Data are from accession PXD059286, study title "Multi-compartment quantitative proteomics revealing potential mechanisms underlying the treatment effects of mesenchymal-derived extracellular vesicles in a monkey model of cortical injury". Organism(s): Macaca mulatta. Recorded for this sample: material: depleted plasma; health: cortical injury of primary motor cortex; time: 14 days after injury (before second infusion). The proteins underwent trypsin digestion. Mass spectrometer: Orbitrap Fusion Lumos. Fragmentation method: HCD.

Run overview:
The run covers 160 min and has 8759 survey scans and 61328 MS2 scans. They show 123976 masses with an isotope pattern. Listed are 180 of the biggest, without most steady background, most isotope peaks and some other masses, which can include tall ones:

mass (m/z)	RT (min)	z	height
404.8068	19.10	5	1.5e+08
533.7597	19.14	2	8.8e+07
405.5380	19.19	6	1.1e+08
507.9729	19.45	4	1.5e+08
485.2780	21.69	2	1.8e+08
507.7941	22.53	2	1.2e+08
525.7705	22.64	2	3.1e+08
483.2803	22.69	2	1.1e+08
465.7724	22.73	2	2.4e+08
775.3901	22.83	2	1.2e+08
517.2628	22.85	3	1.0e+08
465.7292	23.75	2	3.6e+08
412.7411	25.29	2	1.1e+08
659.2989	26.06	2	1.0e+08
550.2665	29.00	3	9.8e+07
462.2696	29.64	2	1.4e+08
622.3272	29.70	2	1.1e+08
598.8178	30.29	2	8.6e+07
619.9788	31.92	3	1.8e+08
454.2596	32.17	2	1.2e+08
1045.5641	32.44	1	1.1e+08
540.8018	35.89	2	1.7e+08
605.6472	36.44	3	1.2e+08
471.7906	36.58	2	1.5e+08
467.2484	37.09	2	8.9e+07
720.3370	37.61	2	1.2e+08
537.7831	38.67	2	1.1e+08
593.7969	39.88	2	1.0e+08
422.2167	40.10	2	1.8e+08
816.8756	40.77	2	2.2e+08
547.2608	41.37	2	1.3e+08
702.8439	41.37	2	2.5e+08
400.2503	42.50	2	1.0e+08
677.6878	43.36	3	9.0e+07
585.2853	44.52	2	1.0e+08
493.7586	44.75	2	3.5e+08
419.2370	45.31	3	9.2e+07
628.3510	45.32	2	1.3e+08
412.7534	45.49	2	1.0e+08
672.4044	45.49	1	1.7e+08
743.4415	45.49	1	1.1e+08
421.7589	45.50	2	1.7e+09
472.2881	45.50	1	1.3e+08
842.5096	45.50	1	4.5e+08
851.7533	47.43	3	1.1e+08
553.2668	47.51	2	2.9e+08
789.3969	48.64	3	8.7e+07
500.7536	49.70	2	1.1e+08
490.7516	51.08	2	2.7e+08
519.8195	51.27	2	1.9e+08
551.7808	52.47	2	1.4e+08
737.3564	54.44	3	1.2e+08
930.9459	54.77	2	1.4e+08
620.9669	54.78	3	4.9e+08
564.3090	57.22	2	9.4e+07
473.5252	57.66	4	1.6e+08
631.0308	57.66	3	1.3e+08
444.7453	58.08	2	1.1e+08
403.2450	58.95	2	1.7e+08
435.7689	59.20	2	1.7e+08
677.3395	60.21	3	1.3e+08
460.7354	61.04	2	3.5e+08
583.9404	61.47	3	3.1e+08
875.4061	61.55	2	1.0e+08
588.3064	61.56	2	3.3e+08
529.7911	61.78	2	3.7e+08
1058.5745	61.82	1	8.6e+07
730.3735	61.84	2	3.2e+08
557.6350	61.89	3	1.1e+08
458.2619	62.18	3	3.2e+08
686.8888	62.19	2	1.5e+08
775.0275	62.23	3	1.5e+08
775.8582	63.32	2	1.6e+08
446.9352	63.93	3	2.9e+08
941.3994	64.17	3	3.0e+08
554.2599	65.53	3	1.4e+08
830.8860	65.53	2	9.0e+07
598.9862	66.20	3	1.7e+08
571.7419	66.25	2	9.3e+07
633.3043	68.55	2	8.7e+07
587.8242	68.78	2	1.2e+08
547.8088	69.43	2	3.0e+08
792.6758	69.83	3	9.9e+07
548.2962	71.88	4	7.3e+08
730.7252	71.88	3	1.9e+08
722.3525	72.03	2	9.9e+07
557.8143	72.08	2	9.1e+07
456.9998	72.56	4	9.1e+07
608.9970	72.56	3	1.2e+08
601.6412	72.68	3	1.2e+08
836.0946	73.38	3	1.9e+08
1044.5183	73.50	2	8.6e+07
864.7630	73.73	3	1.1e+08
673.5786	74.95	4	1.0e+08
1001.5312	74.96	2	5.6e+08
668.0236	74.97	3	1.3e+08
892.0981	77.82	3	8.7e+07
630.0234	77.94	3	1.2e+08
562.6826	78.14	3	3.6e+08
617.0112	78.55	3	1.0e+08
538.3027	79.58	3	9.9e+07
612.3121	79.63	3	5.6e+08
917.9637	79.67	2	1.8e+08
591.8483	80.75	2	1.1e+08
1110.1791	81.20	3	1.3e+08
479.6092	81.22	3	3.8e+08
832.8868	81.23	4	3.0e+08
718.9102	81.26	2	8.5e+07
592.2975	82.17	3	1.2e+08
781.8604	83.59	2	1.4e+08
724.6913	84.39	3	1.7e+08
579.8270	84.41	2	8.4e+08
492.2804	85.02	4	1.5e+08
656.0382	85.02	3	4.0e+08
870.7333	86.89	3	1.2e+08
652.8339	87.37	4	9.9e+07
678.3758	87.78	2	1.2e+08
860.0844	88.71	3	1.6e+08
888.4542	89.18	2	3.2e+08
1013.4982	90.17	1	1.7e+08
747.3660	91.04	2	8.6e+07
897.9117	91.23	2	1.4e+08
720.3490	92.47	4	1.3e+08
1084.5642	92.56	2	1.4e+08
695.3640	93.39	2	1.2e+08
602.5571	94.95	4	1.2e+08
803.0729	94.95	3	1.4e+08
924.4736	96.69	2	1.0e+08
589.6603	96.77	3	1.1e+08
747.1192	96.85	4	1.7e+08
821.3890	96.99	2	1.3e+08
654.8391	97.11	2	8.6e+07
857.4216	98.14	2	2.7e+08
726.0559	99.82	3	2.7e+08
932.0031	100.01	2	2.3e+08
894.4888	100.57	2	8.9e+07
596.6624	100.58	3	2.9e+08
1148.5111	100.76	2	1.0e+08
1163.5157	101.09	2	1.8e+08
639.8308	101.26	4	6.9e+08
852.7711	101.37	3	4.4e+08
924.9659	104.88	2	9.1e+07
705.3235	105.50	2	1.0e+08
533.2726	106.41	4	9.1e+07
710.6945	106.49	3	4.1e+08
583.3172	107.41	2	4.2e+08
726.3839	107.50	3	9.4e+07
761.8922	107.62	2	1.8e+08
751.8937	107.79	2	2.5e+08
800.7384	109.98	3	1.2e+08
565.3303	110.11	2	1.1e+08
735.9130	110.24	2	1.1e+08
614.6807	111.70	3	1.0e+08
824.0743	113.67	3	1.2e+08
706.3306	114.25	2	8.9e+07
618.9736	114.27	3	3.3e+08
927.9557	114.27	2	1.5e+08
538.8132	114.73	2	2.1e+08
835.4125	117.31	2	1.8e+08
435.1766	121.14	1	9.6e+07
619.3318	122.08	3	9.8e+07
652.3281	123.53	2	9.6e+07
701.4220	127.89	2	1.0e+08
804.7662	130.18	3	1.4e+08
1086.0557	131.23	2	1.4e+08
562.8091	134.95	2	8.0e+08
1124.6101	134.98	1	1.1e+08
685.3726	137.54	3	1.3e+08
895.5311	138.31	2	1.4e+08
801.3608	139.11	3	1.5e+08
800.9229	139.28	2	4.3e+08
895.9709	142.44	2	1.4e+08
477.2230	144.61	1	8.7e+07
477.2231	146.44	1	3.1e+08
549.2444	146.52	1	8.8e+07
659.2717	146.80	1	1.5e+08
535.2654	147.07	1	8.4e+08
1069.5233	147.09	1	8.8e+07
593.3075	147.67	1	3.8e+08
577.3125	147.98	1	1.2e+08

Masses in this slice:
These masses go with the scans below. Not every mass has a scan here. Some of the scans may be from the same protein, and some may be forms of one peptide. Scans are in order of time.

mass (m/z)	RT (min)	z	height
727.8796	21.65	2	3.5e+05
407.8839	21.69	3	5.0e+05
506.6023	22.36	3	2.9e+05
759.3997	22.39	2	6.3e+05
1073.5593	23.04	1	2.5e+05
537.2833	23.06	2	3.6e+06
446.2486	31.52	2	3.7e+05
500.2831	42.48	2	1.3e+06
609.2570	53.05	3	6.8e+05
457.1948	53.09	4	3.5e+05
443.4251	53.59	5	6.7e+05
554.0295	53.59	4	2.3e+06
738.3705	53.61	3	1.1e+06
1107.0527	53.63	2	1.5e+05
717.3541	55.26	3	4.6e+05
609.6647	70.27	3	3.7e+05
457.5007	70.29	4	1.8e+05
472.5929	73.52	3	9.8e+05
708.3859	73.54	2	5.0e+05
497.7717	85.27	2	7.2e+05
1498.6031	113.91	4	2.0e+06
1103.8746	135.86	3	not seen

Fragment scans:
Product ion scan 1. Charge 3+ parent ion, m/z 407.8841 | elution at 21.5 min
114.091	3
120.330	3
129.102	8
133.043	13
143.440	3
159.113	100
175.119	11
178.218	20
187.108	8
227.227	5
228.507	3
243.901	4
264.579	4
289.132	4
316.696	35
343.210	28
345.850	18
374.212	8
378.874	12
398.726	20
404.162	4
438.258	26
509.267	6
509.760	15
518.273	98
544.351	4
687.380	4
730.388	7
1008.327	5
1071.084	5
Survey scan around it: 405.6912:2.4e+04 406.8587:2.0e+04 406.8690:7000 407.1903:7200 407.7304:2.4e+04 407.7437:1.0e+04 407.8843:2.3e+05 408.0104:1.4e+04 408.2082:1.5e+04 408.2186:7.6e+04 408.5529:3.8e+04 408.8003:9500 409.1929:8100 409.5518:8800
Possible sequences:
1. SVC(cam)KDSTRIR 99%
Interpreted peaks: 175.119 [y1] | 316.696 [y5^2] | 374.212 [y6^2] | 438.258 [y7^2] | 518.273 [y8^2] | 345.850 [y8^3] | 378.874 [y9^3] | 187.108 [b2] | 730.388 [y6-NH3] | 509.267 [y8-H2O^2] | 509.760 [y8-NH3^2] | 159.113 [a2] | 289.132 [internal C(cam)K] | 404.162 [internal C(cam)KD] | 133.043 [Imm-C(cam)]

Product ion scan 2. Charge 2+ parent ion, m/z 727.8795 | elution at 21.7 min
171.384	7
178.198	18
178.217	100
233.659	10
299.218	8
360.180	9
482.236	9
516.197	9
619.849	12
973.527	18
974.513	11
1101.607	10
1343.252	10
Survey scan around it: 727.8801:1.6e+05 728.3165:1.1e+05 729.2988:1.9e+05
Possible sequences:
1. DTHKSEVAHRFK 90%
Interpreted peaks: 973.527 [y8] | 1101.607 [y9] | 619.849 [y10^2] | 482.236 [b4]

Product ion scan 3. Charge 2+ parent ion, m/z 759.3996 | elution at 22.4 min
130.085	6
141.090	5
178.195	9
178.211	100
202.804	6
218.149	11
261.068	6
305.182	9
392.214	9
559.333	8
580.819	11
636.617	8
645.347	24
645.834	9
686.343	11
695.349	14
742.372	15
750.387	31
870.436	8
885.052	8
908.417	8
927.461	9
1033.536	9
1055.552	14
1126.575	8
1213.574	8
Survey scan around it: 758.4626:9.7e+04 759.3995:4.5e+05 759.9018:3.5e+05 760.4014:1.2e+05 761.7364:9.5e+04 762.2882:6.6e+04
Possible sequences:
1. LDELRDQGKASSAK 99%
Interpreted peaks: 218.149 [y2] | 305.182 [y3] | 392.214 [y4] | 580.819 [y11^2] | 645.347 [y12^2] | 742.372 [b6] | 870.436 [b7] | 927.461 [b8] | 1055.552 [b9] | 1126.575 [b10] | 686.343 [b13^2] | 130.085 [y1-NH3] | 750.387 [precursor-H2O^2]

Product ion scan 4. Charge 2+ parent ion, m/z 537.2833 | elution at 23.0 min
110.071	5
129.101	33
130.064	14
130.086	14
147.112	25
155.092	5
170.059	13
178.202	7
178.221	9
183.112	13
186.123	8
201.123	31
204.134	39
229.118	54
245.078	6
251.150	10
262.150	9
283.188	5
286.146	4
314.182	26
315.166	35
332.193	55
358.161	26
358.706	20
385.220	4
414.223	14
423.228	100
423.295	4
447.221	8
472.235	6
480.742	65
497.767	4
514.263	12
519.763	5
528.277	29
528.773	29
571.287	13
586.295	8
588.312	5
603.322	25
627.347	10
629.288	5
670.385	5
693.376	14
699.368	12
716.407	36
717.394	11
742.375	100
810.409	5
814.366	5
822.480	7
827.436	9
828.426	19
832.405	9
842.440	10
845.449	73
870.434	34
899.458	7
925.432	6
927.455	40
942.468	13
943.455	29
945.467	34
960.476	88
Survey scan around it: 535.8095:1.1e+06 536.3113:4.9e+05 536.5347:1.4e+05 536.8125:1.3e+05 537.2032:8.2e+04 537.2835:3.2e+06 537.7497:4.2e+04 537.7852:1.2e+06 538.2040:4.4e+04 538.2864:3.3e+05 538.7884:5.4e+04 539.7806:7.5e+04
Compared with scan 3, the neutral mass is about 444.23 Da lighter. The peaks in common include that scan's b6, b7 and b8. Moved by the same mass, divided by the ion's charge: scan 3's y11^2 to 358.706 (y6^2 here), y12^2 to 423.228 (y7^2 here).
Possible sequences:
1. LDELRDQGK 99%
Interpreted peaks: 147.112 [y1] | 204.134 [y2] | 332.193 [y3] | 447.221 [y4] | 603.322 [y5] | 716.407 [y6] | 358.706 [y6^2] | 845.449 [y7] | 423.228 [y7^2] | 960.476 [y8] | 480.742 [y8^2] | 229.118 [b2] | 358.161 [b3] | 627.347 [b5] | 742.375 [b6] | 870.434 [b7] | 927.455 [b8] | 129.101 [y1-H2O] | 130.086 [y1-NH3] | 186.123 [y2-H2O] | 314.182 [y3-H2O] | 315.166 [y3-NH3] | 586.295 [y5-NH3] | 827.436 [y7-H2O] | 828.426 [y7-NH3] | 414.223 [y7-H2O^2] | 942.468 [y8-H2O] | 943.455 [y8-NH3] | 201.123 [a2] | 842.440 [a7] | 899.458 [a8] | 528.277 [precursor-H2O^2] | 528.773 [precursor-NH3^2] | 245.078 [internal DE] | 385.220 [internal LRD] | 514.263 [internal DELR]

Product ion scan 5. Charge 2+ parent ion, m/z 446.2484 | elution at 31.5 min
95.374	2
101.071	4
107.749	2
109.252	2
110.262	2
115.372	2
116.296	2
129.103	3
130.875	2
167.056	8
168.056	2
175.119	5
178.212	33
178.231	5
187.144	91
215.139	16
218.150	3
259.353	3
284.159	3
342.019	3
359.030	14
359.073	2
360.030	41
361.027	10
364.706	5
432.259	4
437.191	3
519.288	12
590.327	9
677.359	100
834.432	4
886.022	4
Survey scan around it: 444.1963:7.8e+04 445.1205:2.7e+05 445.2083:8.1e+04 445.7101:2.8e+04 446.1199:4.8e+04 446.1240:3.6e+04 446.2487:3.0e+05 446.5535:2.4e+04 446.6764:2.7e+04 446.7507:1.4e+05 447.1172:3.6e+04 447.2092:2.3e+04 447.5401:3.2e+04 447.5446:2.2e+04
Possible sequences:
1. TISASLGSR 99%
Interpreted peaks: 175.119 [y1] | 432.259 [y4] | 519.288 [y5] | 590.327 [y6] | 677.359 [y7] | 215.139 [b2] | 284.159 [b3-H2O] | 187.144 [a2]

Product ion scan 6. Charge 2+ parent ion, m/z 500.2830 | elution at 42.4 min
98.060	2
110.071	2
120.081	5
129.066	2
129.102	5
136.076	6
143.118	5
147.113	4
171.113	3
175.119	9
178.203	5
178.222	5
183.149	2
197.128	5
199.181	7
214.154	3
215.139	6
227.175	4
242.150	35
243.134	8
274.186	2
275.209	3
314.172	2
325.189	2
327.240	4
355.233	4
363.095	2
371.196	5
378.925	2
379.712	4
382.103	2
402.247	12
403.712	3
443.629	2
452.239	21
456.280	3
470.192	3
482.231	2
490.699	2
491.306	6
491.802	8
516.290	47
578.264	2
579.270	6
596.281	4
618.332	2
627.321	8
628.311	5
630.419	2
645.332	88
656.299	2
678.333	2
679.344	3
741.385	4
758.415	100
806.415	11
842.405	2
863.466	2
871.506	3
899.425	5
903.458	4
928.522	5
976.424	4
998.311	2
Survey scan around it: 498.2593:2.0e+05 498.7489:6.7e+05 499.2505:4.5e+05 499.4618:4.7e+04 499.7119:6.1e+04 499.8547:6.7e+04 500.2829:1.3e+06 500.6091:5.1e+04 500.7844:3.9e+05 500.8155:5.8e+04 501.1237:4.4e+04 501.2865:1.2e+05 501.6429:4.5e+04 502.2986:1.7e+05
Possible sequences:
1. IGALQGAVDR 50%
Interpreted peaks: 175.119 [y1] | 645.332 [y6] | 758.415 [y7] | 379.712 [y7^2] | 171.113 [b2] | 242.150 [b3] | 355.233 [b4] | 627.321 [y6-H2O] | 628.311 [y6-NH3] | 741.385 [y7-NH3] | 371.196 [y7-NH3^2] | 143.118 [a2] | 214.154 [a3] | 327.240 [a4] | 129.066 [internal GA]

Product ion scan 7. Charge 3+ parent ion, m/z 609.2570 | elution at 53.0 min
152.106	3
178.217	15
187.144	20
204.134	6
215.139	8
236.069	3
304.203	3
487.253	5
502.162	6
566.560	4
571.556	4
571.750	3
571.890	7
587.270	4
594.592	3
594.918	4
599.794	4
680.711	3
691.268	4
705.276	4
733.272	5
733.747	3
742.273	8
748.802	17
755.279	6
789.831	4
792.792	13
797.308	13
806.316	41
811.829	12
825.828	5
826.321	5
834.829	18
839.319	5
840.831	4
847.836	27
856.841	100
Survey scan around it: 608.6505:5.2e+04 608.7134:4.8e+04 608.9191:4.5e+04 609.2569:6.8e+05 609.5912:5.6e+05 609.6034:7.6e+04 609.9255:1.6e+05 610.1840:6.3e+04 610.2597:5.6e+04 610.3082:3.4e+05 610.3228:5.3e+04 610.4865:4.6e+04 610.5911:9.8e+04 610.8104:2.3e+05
Possible sequences:
1. ITDNMFC(cam)AGYKPGEGK and a calcium ion in place of two protons (+37.947 Da), position not fixed by the fragments 40%
Interpreted peaks: 204.134 [y2] | 748.802 [y13^2] | 806.316 [y14^2] | 856.841 [y15^2] | 215.139 [b2] | 797.308 [y14-H2O^2] | 847.836 [y15-H2O^2] | 187.144 [a2]

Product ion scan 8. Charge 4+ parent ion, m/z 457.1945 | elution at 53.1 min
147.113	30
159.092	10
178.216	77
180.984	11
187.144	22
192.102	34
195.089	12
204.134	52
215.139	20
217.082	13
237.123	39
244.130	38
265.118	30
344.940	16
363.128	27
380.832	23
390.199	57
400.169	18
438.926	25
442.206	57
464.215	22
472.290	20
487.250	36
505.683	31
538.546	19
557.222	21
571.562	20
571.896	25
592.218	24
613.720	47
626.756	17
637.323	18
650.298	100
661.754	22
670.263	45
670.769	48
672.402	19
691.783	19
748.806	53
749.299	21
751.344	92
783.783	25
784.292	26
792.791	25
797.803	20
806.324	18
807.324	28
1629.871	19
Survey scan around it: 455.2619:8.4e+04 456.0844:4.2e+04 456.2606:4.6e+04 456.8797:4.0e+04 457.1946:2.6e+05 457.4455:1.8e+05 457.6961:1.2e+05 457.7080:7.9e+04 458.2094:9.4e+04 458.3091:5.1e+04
Possible sequences: unidentified

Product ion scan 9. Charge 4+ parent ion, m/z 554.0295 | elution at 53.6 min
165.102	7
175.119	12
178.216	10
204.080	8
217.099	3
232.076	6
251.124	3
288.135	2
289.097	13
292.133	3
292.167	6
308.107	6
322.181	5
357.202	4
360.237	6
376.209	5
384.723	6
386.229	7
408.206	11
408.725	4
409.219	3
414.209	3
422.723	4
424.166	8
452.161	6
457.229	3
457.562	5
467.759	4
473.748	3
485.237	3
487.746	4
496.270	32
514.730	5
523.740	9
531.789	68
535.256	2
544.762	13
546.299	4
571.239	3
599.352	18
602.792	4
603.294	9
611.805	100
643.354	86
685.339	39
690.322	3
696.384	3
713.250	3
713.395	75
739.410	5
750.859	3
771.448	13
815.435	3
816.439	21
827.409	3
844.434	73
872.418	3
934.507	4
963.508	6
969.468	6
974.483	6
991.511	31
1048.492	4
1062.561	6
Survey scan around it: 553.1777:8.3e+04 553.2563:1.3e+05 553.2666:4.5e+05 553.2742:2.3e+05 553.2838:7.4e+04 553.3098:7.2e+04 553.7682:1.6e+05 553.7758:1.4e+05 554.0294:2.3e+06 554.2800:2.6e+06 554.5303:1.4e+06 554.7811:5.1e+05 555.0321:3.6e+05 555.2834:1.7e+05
Possible sequences:
1. IRITDNMFC(cam)AGYKPGEGKR 99%
Interpreted peaks: 175.119 [y1] | 360.237 [y3] | 546.299 [y5] | 643.354 [y6] | 322.181 [y6^2] | 771.448 [y7] | 386.229 [y7^2] | 934.507 [y8] | 467.759 [y8^2] | 496.270 [y9^2] | 531.789 [y10^2] | 611.805 [y11^2] | 408.206 [y11^3] | 685.339 [y12^2] | 457.229 [y12^3] | 750.859 [y13^2] | 599.352 [b5] | 713.395 [b6] | 357.202 [b6^2] | 844.434 [b7] | 422.723 [b7^2] | 991.511 [b8] | 603.294 [y11-NH3^2] | 827.409 [b7-NH3] | 414.209 [b7-NH3^2] | 974.483 [b8-NH3] | 487.746 [b8-NH3^2] | 816.439 [a7] | 963.508 [a8] | 204.080 [internal C(cam)A-CO] | 232.076 [internal C(cam)A] | 289.097 [internal C(cam)AG] | 292.167 [internal YK] | 308.107 [internal FC(cam)] | 452.161 [internal C(cam)AGY] | 457.562 [y12^3 13C]

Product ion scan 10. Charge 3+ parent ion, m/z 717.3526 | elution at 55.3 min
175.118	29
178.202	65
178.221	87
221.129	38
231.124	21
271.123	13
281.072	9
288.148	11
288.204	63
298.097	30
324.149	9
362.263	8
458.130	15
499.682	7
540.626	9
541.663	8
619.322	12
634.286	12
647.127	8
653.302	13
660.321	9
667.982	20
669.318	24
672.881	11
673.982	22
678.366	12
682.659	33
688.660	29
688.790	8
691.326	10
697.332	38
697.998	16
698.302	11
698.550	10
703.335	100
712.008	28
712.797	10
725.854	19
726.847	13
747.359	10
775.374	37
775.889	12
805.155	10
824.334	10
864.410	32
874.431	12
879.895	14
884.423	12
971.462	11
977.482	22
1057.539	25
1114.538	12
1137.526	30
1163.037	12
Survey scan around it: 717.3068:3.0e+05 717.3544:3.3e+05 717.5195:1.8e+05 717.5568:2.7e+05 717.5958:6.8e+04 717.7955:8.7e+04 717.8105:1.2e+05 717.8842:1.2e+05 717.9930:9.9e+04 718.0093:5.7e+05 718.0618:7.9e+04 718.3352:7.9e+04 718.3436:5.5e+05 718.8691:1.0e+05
Possible sequences: no reliable match

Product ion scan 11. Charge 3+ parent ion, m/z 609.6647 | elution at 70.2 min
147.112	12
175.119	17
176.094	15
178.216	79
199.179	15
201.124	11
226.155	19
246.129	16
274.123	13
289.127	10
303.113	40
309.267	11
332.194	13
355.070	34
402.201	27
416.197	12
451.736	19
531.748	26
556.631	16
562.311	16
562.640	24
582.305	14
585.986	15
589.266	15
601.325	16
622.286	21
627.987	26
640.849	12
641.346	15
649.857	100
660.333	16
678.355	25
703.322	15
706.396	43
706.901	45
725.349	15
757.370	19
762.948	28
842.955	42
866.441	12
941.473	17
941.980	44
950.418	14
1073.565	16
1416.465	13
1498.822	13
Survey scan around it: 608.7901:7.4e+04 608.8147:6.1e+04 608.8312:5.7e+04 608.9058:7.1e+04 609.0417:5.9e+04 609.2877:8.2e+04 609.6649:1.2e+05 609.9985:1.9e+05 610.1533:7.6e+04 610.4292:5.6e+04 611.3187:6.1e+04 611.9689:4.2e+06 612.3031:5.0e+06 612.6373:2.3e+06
Possible sequences:
1. AAC(cam)LLPKLDELRDQGK 99%
Interpreted peaks: 147.112 [y1] | 332.194 [y3] | 1073.565 [y9] | 601.325 [y10^2] | 649.857 [y11^2] | 706.396 [y12^2] | 762.948 [y13^2] | 842.955 [y14^2] | 562.311 [y14^3] | 585.986 [y15^3] | 303.113 [b3] | 416.197 [b4] | 640.849 [y11-H2O^2] | 641.346 [y11-NH3^2] | 562.640 [y14^3 13C] | 706.901 [y12^2 13C]

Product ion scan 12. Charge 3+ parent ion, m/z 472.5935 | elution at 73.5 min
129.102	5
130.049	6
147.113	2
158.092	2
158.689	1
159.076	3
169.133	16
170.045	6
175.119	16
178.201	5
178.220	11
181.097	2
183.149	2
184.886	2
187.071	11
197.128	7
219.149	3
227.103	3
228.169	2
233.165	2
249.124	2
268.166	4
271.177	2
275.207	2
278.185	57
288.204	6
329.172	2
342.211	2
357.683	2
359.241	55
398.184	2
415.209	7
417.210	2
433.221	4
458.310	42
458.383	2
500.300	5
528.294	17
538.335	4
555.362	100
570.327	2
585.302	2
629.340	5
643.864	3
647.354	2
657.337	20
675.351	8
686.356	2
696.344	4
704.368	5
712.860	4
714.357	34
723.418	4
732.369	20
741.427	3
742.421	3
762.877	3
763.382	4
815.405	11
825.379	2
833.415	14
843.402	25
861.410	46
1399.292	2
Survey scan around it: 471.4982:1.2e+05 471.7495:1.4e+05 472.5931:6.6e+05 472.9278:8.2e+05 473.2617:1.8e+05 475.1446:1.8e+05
Possible sequences:
1. EFRLEGEPVALR 99%
Interpreted peaks: 175.119 [y1] | 288.204 [y2] | 359.241 [y3] | 458.310 [y4] | 555.362 [y5] | 278.185 [y5^2] | 741.427 [y7] | 570.327 [y10^2] | 643.864 [y11^2] | 433.221 [b3] | 675.351 [b5] | 732.369 [b6] | 861.410 [b7] | 158.092 [y1-NH3] | 271.177 [y2-NH3] | 342.211 [y3-NH3] | 538.335 [y5-NH3] | 723.418 [y7-H2O] | 415.209 [b3-H2O] | 528.294 [b4-H2O] | 657.337 [b5-H2O] | 329.172 [b5-H2O^2] | 714.357 [b6-H2O] | 357.683 [b6-H2O^2] | 843.402 [b7-H2O] | 249.124 [a2] | 647.354 [a5] | 833.415 [a7] | 159.076 [internal EG-CO] | 169.133 [internal PV-CO] | 187.071 [internal EG] | 197.128 [internal PV] | 227.103 [internal EP] | 268.166 [internal PVA]

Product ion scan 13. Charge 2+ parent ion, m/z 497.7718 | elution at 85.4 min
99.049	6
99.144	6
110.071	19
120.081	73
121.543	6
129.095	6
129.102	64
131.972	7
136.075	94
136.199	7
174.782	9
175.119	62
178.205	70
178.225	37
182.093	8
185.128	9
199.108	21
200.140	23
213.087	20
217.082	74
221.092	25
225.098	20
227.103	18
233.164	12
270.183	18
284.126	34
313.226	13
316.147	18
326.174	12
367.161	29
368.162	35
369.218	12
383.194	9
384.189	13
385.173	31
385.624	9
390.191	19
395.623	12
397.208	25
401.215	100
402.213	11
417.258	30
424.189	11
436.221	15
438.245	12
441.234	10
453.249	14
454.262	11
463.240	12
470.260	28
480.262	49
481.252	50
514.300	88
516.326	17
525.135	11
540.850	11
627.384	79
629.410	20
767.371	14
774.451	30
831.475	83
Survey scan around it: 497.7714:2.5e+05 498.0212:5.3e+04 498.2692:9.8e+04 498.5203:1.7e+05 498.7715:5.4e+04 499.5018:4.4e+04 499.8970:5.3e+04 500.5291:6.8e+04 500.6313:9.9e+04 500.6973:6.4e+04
Possible sequences:
1. YGFLLPER 99%
Interpreted peaks: 175.119 [y1] | 401.215 [y3] | 514.300 [y4] | 627.384 [y5] | 774.451 [y6] | 831.475 [y7] | 221.092 [b2] | 368.162 [b3] | 384.189 [y3-NH3] | 463.240 [b4-H2O] | 199.108 [internal PE-CO] | 227.103 [internal PE] | 120.081 [Imm-F] | 136.075 [Imm-Y]

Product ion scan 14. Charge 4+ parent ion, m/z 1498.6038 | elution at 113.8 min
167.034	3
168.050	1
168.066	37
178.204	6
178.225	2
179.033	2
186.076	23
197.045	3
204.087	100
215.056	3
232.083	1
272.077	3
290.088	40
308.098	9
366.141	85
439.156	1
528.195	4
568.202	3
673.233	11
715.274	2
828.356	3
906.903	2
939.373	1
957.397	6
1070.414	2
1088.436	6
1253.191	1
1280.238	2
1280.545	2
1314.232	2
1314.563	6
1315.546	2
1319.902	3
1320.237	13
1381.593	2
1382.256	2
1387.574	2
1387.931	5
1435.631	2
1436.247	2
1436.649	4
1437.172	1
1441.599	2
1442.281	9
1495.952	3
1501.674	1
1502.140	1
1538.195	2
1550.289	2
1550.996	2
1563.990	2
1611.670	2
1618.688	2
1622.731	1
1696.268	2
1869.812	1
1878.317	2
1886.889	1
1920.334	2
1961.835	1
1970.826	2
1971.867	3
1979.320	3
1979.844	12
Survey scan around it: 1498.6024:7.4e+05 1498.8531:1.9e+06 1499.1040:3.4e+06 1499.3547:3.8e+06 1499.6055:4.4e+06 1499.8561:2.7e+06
Possible sequences: no reliable match

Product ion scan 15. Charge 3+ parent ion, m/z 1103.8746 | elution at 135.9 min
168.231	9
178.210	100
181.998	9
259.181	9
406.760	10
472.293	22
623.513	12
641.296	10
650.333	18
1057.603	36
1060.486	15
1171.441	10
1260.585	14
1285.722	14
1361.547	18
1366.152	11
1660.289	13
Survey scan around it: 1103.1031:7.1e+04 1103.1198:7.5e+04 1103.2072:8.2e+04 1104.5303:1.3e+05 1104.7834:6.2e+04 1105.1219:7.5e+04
Possible sequences:
1. VTEGPRQEYSENNENYIEVPLIFDPVTR at M+1 60%
Interpreted peaks: 472.293 [y4] | 1057.603 [y9] | 1285.722 [y11] | 1060.486 [b9]

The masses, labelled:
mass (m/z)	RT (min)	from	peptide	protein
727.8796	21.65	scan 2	DTHKSEVAHRFK	ALB
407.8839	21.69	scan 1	SVC(cam)KDSTRIR	Prothrombin (G7NDG8)
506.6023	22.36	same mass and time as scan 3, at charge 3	LDELRDQGKASSAK	a variant or close relative of ALB
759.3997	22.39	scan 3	LDELRDQGKASSAK	a variant or close relative of ALB
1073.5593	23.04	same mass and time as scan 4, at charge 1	LDELRDQGK	a variant or close relative of ALB
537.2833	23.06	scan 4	LDELRDQGK	a variant or close relative of ALB
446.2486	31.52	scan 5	TISASLGSR	Interleukin-1 receptor type 2 (A0A8J8XTE9)
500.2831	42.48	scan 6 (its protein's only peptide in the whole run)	IGALQGAVDR (only a guess)	Conserved oligomeric Golgi complex subunit 5 (G7MM37), if the peptide is right (rests on one peptide)
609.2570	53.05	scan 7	ITDNMFC(cam)AGYKPGEGK with a calcium ion in place of two protons (+37.947 Da) (unlocalised) (only a guess)	Prothrombin (G7NDG8), if the peptide is right
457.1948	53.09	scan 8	unassigned	-
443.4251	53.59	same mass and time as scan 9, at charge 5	IRITDNMFC(cam)AGYKPGEGKR	Prothrombin (G7NDG8)
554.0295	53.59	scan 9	IRITDNMFC(cam)AGYKPGEGKR	Prothrombin (G7NDG8)
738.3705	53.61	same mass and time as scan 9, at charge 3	IRITDNMFC(cam)AGYKPGEGKR	Prothrombin (G7NDG8)
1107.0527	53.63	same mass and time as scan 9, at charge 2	IRITDNMFC(cam)AGYKPGEGKR	Prothrombin (G7NDG8)
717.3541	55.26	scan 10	unassigned	-
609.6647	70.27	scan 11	AAC(cam)LLPKLDELRDQGK	a variant or close relative of ALB
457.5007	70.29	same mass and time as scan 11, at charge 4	AAC(cam)LLPKLDELRDQGK	a variant or close relative of ALB
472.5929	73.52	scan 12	EFRLEGEPVALR	Interleukin-1 receptor type 2 (A0A8J8XTE9)
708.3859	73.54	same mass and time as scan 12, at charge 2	EFRLEGEPVALR	Interleukin-1 receptor type 2 (A0A8J8XTE9)
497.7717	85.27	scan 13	YGFLLPER	ZC3H13
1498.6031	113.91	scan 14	unassigned	-
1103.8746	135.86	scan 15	VTEGPRQEYSENNENYIEVPLIFDPVTR at M+1 (uncertain)	Interleukin-1 receptor type 2 (A0A8J8XTE9), if the peptide is right

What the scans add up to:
- Scans 1 and 9: 2 peptides of Prothrombin (EGK_06305, G7NDG8). These scans cover residues 532-558 of its 620 residues. Scan 7 may belong here too.
- Scans 2, 3, 4 and 11: 4 peptides of Albumin (ALB, Q28522) or of its close relatives.
- Scans 5 and 12: 2 peptides of Interleukin-1 receptor type 2 (EGK_05626, A0A8J8XTE9). These scans cover residues 38-49 and 245-253 of its 398 residues. Scan 15 may belong here too.